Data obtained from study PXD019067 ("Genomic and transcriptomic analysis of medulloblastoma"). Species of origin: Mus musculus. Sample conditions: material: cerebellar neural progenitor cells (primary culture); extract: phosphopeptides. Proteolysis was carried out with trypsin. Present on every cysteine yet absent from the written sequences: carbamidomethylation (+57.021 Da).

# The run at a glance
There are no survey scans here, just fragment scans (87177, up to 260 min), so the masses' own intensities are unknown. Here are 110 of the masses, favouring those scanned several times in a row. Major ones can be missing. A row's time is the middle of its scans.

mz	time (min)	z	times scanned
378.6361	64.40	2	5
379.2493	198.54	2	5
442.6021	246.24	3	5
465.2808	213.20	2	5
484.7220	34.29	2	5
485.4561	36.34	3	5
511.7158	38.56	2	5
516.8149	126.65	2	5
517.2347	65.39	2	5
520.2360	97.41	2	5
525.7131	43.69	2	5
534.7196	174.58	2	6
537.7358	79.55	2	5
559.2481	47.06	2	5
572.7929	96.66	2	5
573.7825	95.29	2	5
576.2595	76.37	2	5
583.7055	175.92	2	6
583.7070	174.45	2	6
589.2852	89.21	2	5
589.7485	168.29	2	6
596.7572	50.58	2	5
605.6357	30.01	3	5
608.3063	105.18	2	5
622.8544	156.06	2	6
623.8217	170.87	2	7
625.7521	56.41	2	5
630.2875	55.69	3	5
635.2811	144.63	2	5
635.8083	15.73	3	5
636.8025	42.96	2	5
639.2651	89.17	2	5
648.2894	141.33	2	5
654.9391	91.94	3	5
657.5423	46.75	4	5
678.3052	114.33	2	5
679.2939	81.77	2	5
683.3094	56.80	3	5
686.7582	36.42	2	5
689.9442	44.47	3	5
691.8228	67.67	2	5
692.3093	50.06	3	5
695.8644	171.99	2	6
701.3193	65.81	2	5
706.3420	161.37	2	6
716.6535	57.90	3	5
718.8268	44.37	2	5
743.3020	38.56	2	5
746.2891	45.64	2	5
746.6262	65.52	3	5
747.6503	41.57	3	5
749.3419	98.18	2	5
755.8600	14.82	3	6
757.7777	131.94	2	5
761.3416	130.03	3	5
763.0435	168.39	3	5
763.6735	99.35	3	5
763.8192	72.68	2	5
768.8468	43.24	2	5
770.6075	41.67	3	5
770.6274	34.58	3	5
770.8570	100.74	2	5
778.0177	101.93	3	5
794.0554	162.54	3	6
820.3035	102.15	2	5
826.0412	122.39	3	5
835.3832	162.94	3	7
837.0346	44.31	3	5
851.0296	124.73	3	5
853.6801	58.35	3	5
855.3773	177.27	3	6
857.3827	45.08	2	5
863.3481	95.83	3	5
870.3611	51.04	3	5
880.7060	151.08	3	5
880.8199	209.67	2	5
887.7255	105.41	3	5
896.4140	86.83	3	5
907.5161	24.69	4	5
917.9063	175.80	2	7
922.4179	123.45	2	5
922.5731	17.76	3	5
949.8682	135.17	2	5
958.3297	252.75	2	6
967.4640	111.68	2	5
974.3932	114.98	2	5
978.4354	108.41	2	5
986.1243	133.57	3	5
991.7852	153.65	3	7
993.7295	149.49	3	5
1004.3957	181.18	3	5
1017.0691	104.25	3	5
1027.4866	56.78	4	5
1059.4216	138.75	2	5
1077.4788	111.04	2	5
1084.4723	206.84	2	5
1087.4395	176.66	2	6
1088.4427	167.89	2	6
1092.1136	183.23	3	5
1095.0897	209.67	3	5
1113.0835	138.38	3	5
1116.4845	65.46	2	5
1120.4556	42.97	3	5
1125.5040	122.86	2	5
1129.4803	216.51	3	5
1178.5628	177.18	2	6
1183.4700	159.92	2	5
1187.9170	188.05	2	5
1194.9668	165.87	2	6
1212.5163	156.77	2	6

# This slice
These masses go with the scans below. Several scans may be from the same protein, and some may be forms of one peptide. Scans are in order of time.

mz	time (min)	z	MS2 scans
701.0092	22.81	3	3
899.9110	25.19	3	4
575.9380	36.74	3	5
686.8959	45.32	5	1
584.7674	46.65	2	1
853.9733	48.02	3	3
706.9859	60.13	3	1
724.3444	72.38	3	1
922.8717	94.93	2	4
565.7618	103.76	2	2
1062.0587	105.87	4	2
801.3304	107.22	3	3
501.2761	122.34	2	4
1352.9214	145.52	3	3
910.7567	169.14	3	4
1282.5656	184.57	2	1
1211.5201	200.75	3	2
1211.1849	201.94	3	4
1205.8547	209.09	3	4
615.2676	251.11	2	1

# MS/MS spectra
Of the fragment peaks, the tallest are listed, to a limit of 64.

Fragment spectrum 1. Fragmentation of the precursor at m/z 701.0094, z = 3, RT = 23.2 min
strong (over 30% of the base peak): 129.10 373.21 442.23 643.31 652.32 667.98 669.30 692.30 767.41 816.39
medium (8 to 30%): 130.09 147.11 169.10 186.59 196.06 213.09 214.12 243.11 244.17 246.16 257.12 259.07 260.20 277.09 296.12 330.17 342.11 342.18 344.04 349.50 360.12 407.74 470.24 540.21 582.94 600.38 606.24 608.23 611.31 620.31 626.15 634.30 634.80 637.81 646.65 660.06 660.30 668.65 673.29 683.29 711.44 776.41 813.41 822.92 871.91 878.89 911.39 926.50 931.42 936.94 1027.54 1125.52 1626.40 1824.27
Putative IDs:
1. VNQQPNANDKNS(+79.97)PPKEIK (90%)
Source protein: Ubiquitin carboxyl-terminal hydrolase 14 (Usp14, Q9JMA1)
Assigned peaks:
m/z 816.39: y14(2+)
m/z 129.10: y1-H2O
m/z 767.41: y14-H3PO4(2+)
m/z 667.98: y17(3+)
m/z 711.44: y6
m/z 147.11: y1
m/z 342.18: b3
m/z 130.09: y1-NH3
m/z 871.91: y15-NH3(2+)
m/z 214.12: b2
m/z 260.20: y2
m/z 470.24: b4

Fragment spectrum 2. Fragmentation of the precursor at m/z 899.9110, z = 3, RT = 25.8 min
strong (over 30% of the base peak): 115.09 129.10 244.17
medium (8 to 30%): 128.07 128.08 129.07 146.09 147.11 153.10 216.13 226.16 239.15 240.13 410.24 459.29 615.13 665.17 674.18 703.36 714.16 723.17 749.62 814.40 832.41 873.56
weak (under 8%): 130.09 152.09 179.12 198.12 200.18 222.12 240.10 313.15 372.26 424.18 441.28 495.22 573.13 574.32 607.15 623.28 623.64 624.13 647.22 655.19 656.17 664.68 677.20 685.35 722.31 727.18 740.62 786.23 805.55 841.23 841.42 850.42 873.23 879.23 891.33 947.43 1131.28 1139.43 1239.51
Putative IDs: unknown

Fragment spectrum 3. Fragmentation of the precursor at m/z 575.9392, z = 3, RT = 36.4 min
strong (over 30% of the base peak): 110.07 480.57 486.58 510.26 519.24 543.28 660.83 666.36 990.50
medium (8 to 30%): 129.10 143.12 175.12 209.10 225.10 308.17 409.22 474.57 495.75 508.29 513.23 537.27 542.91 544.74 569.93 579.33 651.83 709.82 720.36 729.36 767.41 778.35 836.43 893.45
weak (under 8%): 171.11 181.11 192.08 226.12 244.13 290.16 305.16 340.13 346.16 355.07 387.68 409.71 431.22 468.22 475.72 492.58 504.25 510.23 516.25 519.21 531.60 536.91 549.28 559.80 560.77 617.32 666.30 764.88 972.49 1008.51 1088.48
Putative IDs:
1. VAHSDKPGS(+79.97)TSAVSFR (99%)
Source protein: Vesicle-associated membrane protein-associated protein A (Vapa, Q9WV55)
Assigned peaks:
m/z 543.28: prec-H3PO4(3+)
m/z 519.24: y14(3+)
m/z 990.50: y10-H3PO4
m/z 660.83: y13-H3PO4(2+)
m/z 110.07: H immonium
m/z 666.36: y6
m/z 709.82: y13(2+)
m/z 729.36: y14-H3PO4(2+)
m/z 308.17: b3
m/z 508.29: y4
m/z 542.91: y15(3+)
m/z 579.33: y5
m/z 409.22: y3
m/z 767.41: y7
m/z 143.12: a2
m/z 209.10: internal-AH
m/z 778.35: y14(2+)
m/z 893.45: y9-H3PO4
m/z 569.93: prec-H2O(3+)
m/z 495.75: y10-H3PO4(2+)
m/z 175.12: y1
m/z 836.43: y8-H3PO4
m/z 225.10: internal-HS
m/z 544.74: y10(2+)
m/z 171.11: b2
m/z 764.88: y15-H3PO4(2+)
m/z 559.80: y11-H3PO4(2+)
m/z 181.11: internal-AH-CO
m/z 468.22: internal-HSDK
m/z 560.77: b12-H3PO4(2+)
m/z 666.30: y12(2+)
m/z 617.32: y12-H3PO4(2+)
m/z 431.22: b9-H3PO4(2+)
m/z 1088.48: y10
m/z 510.23: b5
m/z 340.13: internal-HSD
m/z 244.13: internal-DK
m/z 305.16: y2-NH3

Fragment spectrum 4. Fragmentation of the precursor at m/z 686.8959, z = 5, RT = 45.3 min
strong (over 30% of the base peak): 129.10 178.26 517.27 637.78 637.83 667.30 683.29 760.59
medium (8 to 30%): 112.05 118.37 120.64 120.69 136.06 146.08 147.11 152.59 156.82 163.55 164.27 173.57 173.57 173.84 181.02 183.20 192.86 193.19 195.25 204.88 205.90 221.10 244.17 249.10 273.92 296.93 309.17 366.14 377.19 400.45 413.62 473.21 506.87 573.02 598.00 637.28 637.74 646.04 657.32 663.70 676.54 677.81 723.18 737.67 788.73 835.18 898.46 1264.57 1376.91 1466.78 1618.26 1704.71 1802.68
Putative IDs: no reliable match

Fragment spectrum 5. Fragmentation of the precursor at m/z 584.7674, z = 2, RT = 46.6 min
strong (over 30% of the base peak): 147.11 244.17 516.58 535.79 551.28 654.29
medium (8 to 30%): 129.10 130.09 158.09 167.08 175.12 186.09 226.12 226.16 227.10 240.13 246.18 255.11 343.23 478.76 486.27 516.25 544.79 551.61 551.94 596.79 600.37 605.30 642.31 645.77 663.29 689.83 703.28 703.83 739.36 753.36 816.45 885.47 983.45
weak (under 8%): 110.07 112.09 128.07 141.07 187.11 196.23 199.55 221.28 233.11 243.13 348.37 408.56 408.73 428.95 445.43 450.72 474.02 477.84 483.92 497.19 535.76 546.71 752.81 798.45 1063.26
Putative IDs:
1. NAS(+79.97)SESAVVPK (95%)
Source protein: Vacuolar protein sorting 13D (Vps13d, B1ART2)
Assigned peaks:
m/z 244.17: y2
m/z 147.11: y1
m/z 129.10: y1-H2O
m/z 885.47: y9-H3PO4
m/z 158.09: a2
m/z 343.23: y3
m/z 130.09: y1-NH3
m/z 600.37: y6
m/z 186.09: b2
m/z 816.45: y8
m/z 983.45: y9
m/z 255.11: b3-H3PO4
m/z 226.16: y2-H2O
m/z 478.76: y10-H3PO4(2+)
m/z 408.73: y8(2+)

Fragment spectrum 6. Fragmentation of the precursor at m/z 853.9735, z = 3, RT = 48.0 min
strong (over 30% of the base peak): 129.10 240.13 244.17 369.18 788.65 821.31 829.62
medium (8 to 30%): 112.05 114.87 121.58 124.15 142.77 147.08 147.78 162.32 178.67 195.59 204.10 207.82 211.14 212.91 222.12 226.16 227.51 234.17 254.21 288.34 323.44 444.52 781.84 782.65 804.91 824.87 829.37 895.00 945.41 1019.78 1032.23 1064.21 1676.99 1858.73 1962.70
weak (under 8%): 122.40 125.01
Putative IDs: not identified

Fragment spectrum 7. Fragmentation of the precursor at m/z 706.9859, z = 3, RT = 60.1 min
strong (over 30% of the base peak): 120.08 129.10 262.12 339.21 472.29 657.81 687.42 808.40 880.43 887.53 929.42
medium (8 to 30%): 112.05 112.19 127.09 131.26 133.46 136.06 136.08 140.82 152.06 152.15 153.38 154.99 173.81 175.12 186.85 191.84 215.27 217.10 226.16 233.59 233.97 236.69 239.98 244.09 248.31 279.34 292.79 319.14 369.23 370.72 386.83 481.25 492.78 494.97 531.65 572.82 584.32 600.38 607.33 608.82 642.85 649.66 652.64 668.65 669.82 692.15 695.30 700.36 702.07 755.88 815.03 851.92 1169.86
Putative IDs:
1. FNGSSEDAS(+79.97)QETVSKPSLR (99%)
Source protein: DNA replication licensing factor MCM6 (Mcm6, P97311)
Assigned peaks:
m/z 120.08: F immonium
m/z 880.43: y17-H3PO4(2+)
m/z 472.29: y4
m/z 687.42: y6
m/z 808.40: y15-H3PO4(2+)
m/z 887.53: y8
m/z 262.12: b2
m/z 929.42: y17(2+)
m/z 700.36: y13-H3PO4(2+)
m/z 851.92: y16-H3PO4(2+)
m/z 607.33: y11-H3PO4(2+)
m/z 572.82: y10(2+)
m/z 600.38: y5
m/z 319.14: b3
m/z 175.12: y1
m/z 642.85: y12-H3PO4(2+)
m/z 226.16: internal-KP

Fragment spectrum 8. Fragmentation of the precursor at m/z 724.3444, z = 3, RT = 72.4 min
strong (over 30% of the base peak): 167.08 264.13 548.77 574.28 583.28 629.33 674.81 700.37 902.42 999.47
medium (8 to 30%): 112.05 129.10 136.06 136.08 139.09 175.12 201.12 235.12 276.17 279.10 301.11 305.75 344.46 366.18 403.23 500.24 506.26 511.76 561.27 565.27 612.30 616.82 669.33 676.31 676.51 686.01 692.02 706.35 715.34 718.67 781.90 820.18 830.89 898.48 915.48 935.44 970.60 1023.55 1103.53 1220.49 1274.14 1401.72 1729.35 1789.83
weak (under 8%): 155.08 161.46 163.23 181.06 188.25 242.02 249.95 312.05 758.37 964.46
Putative IDs:
1. QDGPLPKPHS(+79.97)VSLNDTETR (85%)
Source protein: Vesicle-associated membrane protein-associated protein A (Vapa, Q9WV55)
Assigned peaks:
m/z 718.67: prec-NH3(3+)
m/z 175.12: y1
m/z 830.89: y14(2+)
m/z 781.90: y14-H3PO4(2+)
m/z 935.44: y8
m/z 669.33: y12-H3PO4(2+)
m/z 506.26: y4
m/z 1103.53: y10-H3PO4
m/z 915.48: y17-H3PO4(2+)
m/z 301.11: b3
m/z 276.17: y2
m/z 964.46: y17(2+)

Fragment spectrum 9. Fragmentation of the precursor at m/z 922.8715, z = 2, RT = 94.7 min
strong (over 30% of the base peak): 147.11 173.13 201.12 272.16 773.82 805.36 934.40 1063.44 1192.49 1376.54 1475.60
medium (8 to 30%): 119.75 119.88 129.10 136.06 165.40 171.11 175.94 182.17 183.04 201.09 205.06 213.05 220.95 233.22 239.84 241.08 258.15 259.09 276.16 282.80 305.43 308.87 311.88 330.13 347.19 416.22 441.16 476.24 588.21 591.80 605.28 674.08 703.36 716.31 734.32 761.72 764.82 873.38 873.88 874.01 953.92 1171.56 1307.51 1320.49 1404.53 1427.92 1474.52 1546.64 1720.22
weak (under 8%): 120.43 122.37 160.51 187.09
Putative IDs:
1. SLAVS(+79.97)DEEEAEEEAEK (99%)
Source protein: ATPase MORC2A (Morc2a, Q69ZX6)
Assigned peaks:
m/z 201.12: b2
m/z 173.13: a2
m/z 272.16: b3
m/z 773.82: y14-H3PO4(2+)
m/z 1376.54: y12-H3PO4
m/z 1475.60: y13-H3PO4
m/z 934.40: y8
m/z 805.36: y7
m/z 1192.49: y10
m/z 1063.44: y9
m/z 147.11: y1
m/z 734.32: y6
m/z 1546.64: y14-H3PO4
m/z 605.28: y5
m/z 476.24: y4
m/z 873.88: prec-H3PO4(2+)
m/z 347.19: y3
m/z 241.08: internal-EE-H2O
m/z 276.16: y2
m/z 1474.52: y12
m/z 716.31: y6-H2O
m/z 258.15: y2-H2O
m/z 1307.51: y11
m/z 171.11: internal-AV
m/z 129.10: y1-H2O
m/z 330.13: internal-EEA
m/z 259.09: internal-EE
m/z 201.09: internal-EA

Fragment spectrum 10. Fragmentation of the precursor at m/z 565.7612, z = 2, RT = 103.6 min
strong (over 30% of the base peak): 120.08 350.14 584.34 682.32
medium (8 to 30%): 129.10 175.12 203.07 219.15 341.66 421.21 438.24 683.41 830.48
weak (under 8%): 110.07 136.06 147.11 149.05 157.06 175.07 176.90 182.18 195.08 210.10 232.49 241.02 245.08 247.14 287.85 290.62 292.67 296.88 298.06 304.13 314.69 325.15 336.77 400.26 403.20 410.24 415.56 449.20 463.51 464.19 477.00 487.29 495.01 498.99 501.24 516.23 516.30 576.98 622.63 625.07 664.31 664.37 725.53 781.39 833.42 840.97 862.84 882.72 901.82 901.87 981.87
Putative IDs:
1. SDFVPSAS(+79.97)IK (90%)
2. SDFVPS(+79.97)ASIK (10%)
Too few site-determining ions to place the modification firmly.
Source protein: Vacuolar protein sorting 13D (Vps13d, B1ART2)
Assigned peaks, taking the likeliest candidate:
m/z 584.34: y6-H3PO4
m/z 120.08: F immonium
m/z 682.32: y6
m/z 350.14: b3
m/z 203.07: b2
m/z 219.15: internal-FV-CO
m/z 421.21: a4
m/z 341.66: y6(2+)
m/z 683.41: y7-H3PO4
m/z 830.48: y8-H3PO4
m/z 129.10: y1-H2O
m/z 487.29: y5-H3PO4
m/z 147.11: y1
m/z 400.26: y4-H3PO4
m/z 781.39: y7
m/z 175.07: a2
m/z 449.20: b4
m/z 247.14: internal-FV
m/z 664.31: y6-H2O
m/z 292.67: y6-H3PO4(2+)

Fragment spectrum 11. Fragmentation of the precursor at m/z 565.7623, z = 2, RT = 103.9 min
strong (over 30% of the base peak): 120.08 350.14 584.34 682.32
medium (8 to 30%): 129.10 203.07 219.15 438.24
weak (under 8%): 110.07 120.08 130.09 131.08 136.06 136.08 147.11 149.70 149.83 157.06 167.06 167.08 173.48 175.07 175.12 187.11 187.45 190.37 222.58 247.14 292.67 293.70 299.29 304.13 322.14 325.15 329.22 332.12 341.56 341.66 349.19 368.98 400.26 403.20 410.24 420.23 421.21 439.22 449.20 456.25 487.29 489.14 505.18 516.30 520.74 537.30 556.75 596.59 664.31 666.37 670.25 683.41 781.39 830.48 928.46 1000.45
The same precursor as scan 10 and at about the same time. Recurring here: scan 10's b2, b3, b4, y1, y6, y6(2+) and y7.
Putative IDs:
1. SDFVPSAS(+79.97)IK (95%)
Source protein: Vacuolar protein sorting 13D (Vps13d, B1ART2)
Assigned peaks:
m/z 584.34: y6-H3PO4
m/z 682.32: y6
m/z 120.08: F immonium
m/z 350.14: b3
m/z 203.07: b2
m/z 219.15: internal-FV-CO
m/z 129.10: y1-H2O
m/z 781.39: y7
m/z 487.29: y5-H3PO4
m/z 449.20: b4
m/z 421.21: a4
m/z 683.41: y7-H3PO4
m/z 830.48: y8-H3PO4
m/z 928.46: y8
m/z 247.14: internal-FV
m/z 400.26: y4-H3PO4
m/z 147.11: y1
m/z 329.22: y3-H3PO4
m/z 664.31: y6-H2O
m/z 292.67: y6-H3PO4(2+)
m/z 341.66: y6(2+)
m/z 130.09: y1-NH3
m/z 332.12: b3-H2O
m/z 556.75: prec-H2O(2+)
m/z 175.07: a2
m/z 322.14: a3

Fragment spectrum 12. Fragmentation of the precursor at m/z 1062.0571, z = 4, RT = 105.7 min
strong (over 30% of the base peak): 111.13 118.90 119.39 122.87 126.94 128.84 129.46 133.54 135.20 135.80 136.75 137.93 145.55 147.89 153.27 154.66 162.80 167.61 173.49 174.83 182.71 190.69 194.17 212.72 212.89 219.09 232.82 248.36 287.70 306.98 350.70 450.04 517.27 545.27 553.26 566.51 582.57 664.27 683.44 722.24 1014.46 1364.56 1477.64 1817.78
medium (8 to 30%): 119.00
Putative IDs: not identified

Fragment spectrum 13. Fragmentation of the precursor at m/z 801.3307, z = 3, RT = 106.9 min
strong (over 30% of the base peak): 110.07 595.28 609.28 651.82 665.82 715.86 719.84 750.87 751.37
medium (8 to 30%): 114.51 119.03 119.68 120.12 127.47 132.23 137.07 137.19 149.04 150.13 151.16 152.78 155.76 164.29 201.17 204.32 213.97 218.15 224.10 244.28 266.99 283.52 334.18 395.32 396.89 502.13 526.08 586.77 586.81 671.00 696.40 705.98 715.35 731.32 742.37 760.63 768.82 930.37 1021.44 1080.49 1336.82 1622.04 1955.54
Putative IDs: not identified

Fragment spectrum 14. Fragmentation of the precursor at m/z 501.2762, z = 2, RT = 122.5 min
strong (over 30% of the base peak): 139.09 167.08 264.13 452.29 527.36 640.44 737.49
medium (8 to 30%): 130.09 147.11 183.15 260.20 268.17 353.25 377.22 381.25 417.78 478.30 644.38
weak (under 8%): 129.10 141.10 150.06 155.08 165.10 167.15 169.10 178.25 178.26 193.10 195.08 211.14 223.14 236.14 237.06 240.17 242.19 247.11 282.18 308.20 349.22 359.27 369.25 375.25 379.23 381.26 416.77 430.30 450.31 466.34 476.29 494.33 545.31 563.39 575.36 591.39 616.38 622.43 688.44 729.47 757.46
Putative IDs:
1. S(+79.97)PPLPAVIK (99%)
Source protein: ATPase MORC2A (Morc2a, Q69ZX6)
Assigned peaks:
m/z 737.49: y7
m/z 452.29: prec-H3PO4(2+)
m/z 264.13: b3-H3PO4
m/z 527.36: y5
m/z 640.44: y6
m/z 167.08: b2-H3PO4
m/z 268.17: internal-PAV
m/z 417.78: y8(2+)
m/z 147.11: y1
m/z 381.25: internal-LPAV
m/z 478.30: internal-PLPAV
m/z 644.38: b7-H3PO4
m/z 377.22: b4-H3PO4
m/z 260.20: y2
m/z 183.15: internal-PL-CO
m/z 130.09: y1-NH3
m/z 369.25: y7(2+)
m/z 129.10: y1-H2O
m/z 169.10: internal-PA
m/z 379.23: internal-PLPA
m/z 211.14: internal-PL
m/z 591.39: internal-PLPAVI
m/z 359.27: y3
m/z 757.46: b8-H3PO4
m/z 545.31: b6-H3PO4
m/z 308.20: internal-PPL
m/z 430.30: y4
m/z 575.36: internal-PPLPAV
m/z 282.18: internal-LPA
m/z 237.06: a2
m/z 141.10: internal-PA-CO
m/z 476.29: internal-PPLPA
m/z 242.19: y2-H2O

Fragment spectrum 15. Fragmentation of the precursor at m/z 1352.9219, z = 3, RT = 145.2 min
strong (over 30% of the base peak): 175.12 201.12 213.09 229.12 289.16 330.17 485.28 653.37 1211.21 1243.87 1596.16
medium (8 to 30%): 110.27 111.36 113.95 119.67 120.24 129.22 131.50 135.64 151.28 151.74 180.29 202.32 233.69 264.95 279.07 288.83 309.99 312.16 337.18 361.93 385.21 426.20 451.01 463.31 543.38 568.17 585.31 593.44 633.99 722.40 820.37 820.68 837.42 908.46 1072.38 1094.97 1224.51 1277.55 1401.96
Putative IDs:
1. VETPDVNLDQEEEIQMETDEGQGGVNGHADS(+79.97)PAPVNR (90%)
Source protein: DNA replication licensing factor MCM6 (Mcm6, P97311)
Assigned peaks:
m/z 485.28: y4
m/z 653.37: y6
m/z 229.12: b2
m/z 201.12: a2
m/z 289.16: y2
m/z 330.17: b3
m/z 175.12: y1
m/z 722.40: y7-H3PO4
m/z 312.16: b3-H2O
m/z 908.46: y9-H3PO4
m/z 426.20: internal-PDVN
m/z 820.37: y7
m/z 837.42: y8-H3PO4

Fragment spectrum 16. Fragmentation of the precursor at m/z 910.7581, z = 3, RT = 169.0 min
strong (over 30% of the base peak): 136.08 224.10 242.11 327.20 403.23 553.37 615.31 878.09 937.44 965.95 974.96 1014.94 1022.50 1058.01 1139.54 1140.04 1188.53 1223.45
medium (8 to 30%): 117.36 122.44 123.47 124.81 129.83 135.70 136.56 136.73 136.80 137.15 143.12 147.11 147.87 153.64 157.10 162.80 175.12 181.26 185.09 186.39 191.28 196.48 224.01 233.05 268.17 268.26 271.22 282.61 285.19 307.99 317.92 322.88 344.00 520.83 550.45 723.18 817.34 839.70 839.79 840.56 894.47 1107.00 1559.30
Putative IDs:
1. SPGLYAIGYEECIERPLS(+79.97)PDVER (99%)
Source protein: Myb/SANT-like DNA-binding domain-containing protein 2 (Msantd2, Q6NZR2)
Assigned peaks:
m/z 242.11: b3
m/z 1058.01: b19-H3PO4(2+)
m/z 403.23: y3
m/z 136.08: Y immonium
m/z 1140.04: y19-H3PO4(2+) iso1
m/z 615.31: y5
m/z 1022.50: y17-H3PO4(2+)
m/z 224.10: b3-H2O
m/z 1139.54: y19-H3PO4(2+)
m/z 1188.53: y19(2+)
m/z 937.44: y15-H3PO4(2+)
m/z 1014.94: y16(2+)
m/z 878.09: prec-H3PO4(3+)
m/z 894.47: y8-H3PO4
m/z 157.10: a2
m/z 268.17: internal-PGL
m/z 175.12: y1
m/z 185.09: b2
m/z 1107.00: b19(2+)

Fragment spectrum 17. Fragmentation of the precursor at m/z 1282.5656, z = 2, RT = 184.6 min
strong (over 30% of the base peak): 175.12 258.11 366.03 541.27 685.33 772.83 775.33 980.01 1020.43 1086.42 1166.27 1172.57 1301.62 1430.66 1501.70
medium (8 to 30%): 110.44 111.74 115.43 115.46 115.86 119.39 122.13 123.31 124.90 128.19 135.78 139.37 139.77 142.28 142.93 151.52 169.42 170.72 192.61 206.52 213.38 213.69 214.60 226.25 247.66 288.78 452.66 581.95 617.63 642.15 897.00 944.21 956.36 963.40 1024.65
Putative IDs:
1. VEQEEAS(+79.97)PLAEETSWLGSPGPDR (90%)
Source protein: Zinc finger with KRAB and SCAN domains 4 (Zkscan4, Q5SZT6)
Assigned peaks:
m/z 541.27: y5
m/z 1172.57: y11
m/z 685.33: y7
m/z 1301.62: y12
m/z 1430.66: y13
m/z 1501.70: y14
m/z 175.12: y1

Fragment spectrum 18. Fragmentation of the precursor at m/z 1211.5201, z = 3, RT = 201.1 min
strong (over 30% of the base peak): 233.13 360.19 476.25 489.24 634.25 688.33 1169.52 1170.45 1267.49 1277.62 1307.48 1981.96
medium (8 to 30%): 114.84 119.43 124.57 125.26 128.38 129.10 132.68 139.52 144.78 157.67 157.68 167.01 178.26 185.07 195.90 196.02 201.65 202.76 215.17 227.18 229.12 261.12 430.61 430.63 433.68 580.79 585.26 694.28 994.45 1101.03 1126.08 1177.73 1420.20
Putative IDs:
1. LIPLDEECAM(+15.99)DETPYVETLEPGGSGGS(+79.97)PDGAGGSK picked at isotope +1 (50%)
2. LIPLDEECAM(+15.99)DETPYVETLEPGGS(+79.97)GGSPDGAGGSK picked at isotope +1 (10%)
Too few site-determining ions to place the modification firmly.
Source protein: Serine/threonine-protein phosphatase 1 regulatory subunit 10 (Ppp1r10, Q80W00), if the peptide is right
Assigned peaks, taking the likeliest candidate:
m/z 1267.49: y15
m/z 1169.52: y15-H3PO4
m/z 688.33: y8
m/z 634.25: y15(2+)
m/z 1170.45: y14
m/z 476.25: y6
m/z 489.24: internal-PYVE
m/z 360.19: internal-PYV
m/z 585.26: y15-H3PO4(2+)
m/z 227.18: b2
m/z 129.10: y1-H2O

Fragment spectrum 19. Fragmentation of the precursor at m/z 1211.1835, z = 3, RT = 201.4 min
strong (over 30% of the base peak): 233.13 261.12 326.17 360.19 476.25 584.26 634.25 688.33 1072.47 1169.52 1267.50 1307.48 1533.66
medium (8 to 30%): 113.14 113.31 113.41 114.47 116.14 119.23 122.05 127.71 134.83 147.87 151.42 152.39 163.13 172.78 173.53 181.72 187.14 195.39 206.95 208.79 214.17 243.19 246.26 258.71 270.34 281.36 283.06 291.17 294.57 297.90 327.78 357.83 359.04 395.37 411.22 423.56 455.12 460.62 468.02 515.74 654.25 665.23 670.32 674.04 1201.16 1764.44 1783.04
Putative IDs:
1. LIPLDEECAM(+15.99)DETPYVETLEPGGSGGS(+79.97)PDGAGGSK (50%)
2. LIPLDEECAM(+15.99)DETPYVETLEPGGS(+79.97)GGSPDGAGGSK (10%)
Too few site-determining ions to place the modification firmly.
Source protein: Serine/threonine-protein phosphatase 1 regulatory subunit 10 (Ppp1r10, Q80W00), if the peptide is right
Assigned peaks, taking the likeliest candidate:
m/z 688.33: y8
m/z 1267.50: y15
m/z 1169.52: y15-H3PO4
m/z 326.17: internal-PLD
m/z 476.25: y6
m/z 634.25: y15(2+)
m/z 1533.66: b13
m/z 584.26: internal-PLDEE
m/z 360.19: internal-PYV
m/z 1072.47: y14-H3PO4
m/z 670.32: y8-H2O
m/z 291.17: y3

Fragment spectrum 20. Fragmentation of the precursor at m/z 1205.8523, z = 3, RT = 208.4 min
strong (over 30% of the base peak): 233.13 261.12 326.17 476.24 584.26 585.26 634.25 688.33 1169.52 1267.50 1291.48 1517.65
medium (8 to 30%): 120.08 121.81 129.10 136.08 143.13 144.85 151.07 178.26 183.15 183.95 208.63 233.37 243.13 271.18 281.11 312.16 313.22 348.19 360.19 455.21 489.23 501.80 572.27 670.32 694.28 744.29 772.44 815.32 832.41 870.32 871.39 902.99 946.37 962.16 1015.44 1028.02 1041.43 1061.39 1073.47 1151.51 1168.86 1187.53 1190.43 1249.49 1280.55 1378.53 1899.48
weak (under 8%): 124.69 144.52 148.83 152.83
Putative IDs:
1. LIPLDEECAMDETPYVETLEPGGSGGS(+79.97)PDGAGGSK (60%)
Source protein: Serine/threonine-protein phosphatase 1 regulatory subunit 10 (Ppp1r10, Q80W00), if the peptide is right
Assigned peaks:
m/z 1169.52: y15-H3PO4
m/z 1267.50: y15
m/z 634.25: y15(2+)
m/z 585.26: y15-H3PO4(2+)
m/z 233.13: internal-PY-CO
m/z 688.33: y8
m/z 476.24: y6
m/z 261.12: internal-PY
m/z 1517.65: b13
m/z 326.17: internal-PLD
m/z 584.26: internal-PLDEE
m/z 455.21: internal-PLDE
m/z 129.10: y1-H2O
m/z 489.23: internal-PYVE
m/z 744.29: internal-PLDEEC
m/z 1015.44: y13-H3PO4
m/z 348.19: y4
m/z 360.19: internal-PYV
m/z 871.39: y11-H3PO4
m/z 136.08: Y immonium
m/z 1249.49: y15-H2O
m/z 670.32: y8-H2O
m/z 1378.53: y16-H2O
m/z 243.13: internal-LE

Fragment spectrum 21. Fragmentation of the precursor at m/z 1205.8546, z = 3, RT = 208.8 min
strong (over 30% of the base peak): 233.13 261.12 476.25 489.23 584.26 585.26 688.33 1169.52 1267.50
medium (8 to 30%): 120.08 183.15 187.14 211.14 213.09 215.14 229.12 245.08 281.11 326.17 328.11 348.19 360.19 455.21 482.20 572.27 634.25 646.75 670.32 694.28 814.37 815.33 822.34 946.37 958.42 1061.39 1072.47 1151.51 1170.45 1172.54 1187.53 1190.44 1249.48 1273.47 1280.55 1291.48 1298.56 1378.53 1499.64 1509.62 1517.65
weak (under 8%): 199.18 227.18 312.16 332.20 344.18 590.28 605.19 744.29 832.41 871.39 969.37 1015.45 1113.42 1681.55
Putative IDs:
1. LIPLDEECAMDETPYVETLEPGGSGGS(+79.97)PDGAGGSK (90%)
Source protein: Serine/threonine-protein phosphatase 1 regulatory subunit 10 (Ppp1r10, Q80W00)
Assigned peaks:
m/z 1169.52: y15-H3PO4
m/z 1267.50: y15
m/z 688.33: y8
m/z 585.26: y15-H3PO4(2+)
m/z 476.25: y6
m/z 233.13: internal-PY-CO
m/z 261.12: internal-PY
m/z 584.26: internal-PLDEE
m/z 489.23: internal-PYVE
m/z 634.25: y15(2+)
m/z 326.17: internal-PLD
m/z 348.19: y4
m/z 360.19: internal-PYV
m/z 1517.65: b13
m/z 455.21: internal-PLDE
m/z 1172.54: b10
m/z 1378.53: y16-H2O
m/z 1072.47: y14-H3PO4
m/z 1499.64: b13-H2O
m/z 1249.48: y15-H2O
m/z 211.14: internal-IP
m/z 213.09: internal-PD
m/z 670.32: y8-H2O
m/z 215.14: internal-TL
m/z 187.14: internal-TL-CO
m/z 814.37: y10-H3PO4
m/z 229.12: internal-LD
m/z 183.15: internal-IP-CO
m/z 1170.45: y14
m/z 245.08: internal-DE
m/z 958.42: y12-H3PO4
m/z 1509.62: y17
m/z 1298.56: y16-H3PO4
m/z 199.18: a2
m/z 344.18: internal-ETL
m/z 1015.45: y13-H3PO4
m/z 590.28: internal-PYVET
m/z 1113.42: y13
m/z 871.39: y11-H3PO4
m/z 744.29: internal-PLDEEC
m/z 969.37: y11
m/z 227.18: b2

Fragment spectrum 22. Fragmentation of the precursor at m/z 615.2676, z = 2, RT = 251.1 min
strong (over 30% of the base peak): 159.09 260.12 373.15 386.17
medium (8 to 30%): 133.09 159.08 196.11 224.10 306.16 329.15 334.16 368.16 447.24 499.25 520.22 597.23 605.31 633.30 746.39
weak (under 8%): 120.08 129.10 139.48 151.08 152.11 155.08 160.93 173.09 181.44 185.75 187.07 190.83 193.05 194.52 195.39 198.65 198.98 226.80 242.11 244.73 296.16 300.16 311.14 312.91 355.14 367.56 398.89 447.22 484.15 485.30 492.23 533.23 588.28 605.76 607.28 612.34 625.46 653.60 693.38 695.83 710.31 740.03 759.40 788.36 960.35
Putative IDs:
1. GEWFLLGS(+79.97)PGS (98%)
Source protein: MMS19 nucleotide excision repair protein homolog (Mms19, Q9D071)
Assigned peaks:
m/z 386.17: y5-H3PO4
m/z 159.09: W immonium
m/z 373.15: b3
m/z 260.12: y3
m/z 329.15: y4-H3PO4
m/z 597.23: y6
m/z 334.16: internal-WF
m/z 499.25: y6-H3PO4
m/z 306.16: internal-WF-CO
m/z 633.30: b5
m/z 605.31: a5
m/z 447.24: internal-WFL
m/z 520.22: b4
m/z 746.39: b6
m/z 159.08: a2
m/z 484.15: y5
m/z 187.07: b2
m/z 759.40: y8-H3PO4
m/z 492.23: a4
m/z 612.34: y7-H3PO4
m/z 710.31: y7
m/z 242.11: y3-H2O
m/z 120.08: F immonium
m/z 155.08: internal-PG
m/z 355.14: b3-H2O

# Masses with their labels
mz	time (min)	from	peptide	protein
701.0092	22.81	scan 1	VNQQPNANDKNS(+79.97)PPKEIK	Usp14
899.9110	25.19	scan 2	unassigned	-
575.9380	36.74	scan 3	VAHSDKPGS(+79.97)TSAVSFR	Vapa
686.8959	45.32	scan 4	unassigned	-
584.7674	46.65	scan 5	NAS(+79.97)SESAVVPK	Vps13d
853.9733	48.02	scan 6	unassigned	-
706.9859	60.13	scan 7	FNGSSEDAS(+79.97)QETVSKPSLR	Mcm6
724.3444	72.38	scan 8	QDGPLPKPHS(+79.97)VSLNDTETR	Vapa
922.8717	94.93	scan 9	SLAVS(+79.97)DEEEAEEEAEK	Morc2a
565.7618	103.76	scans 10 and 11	SDFVPSAS(+79.97)IK	Vps13d
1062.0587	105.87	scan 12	unassigned	-
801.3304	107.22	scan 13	unassigned	-
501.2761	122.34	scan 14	S(+79.97)PPLPAVIK	Morc2a
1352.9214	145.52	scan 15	VETPDVNLDQEEEIQMETDEGQGGVNGHADS(+79.97)PAPVNR	Mcm6
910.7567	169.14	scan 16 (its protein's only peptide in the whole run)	SPGLYAIGYEECIERPLS(+79.97)PDVER	Msantd2 (rests on one peptide)
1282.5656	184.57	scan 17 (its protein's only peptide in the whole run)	VEQEEAS(+79.97)PLAEETSWLGSPGPDR	Zkscan4 (rests on one peptide)
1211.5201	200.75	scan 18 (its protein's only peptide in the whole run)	LIPLDEECAM(+15.99)DETPYVETLEPGGSGGS(+79.97)PDGAGGSK picked at isotope +1 (uncertain)	Ppp1r10, if the peptide is right (rests on one peptide)
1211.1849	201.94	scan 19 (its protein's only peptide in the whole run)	LIPLDEECAM(+15.99)DETPYVETLEPGGSGGS(+79.97)PDGAGGSK (only a guess)	Ppp1r10, if the peptide is right (rests on one peptide)
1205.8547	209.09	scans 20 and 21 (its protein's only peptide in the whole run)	LIPLDEECAMDETPYVETLEPGGSGGS(+79.97)PDGAGGSK	Ppp1r10 (rests on one peptide)
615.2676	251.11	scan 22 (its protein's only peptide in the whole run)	GEWFLLGS(+79.97)PGS	Mms19 (rests on one peptide)

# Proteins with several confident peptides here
- Scans 3 and 8: 2 peptides of Vesicle-associated membrane protein-associated protein A (Vapa, Q9WV55). These scans cover residues 155-173 and 206-221 of its 249 residues.
- Scans 5, 10 and 11: 2 peptides of Vacuolar protein sorting 13D (Vps13d, B1ART2). These scans cover residues 2121-2130 and 2433-2443 of its 4390 residues.
- Scans 7 and 15: 2 peptides of DNA replication licensing factor MCM6 (Mcm6, P97311). These scans cover residues 659-714 of its 821 residues.
- Scans 9 and 14: 2 peptides of ATPase MORC2A (Morc2a, Q69ZX6). These scans cover residues 614-622 and 737-752 of its 1030 residues.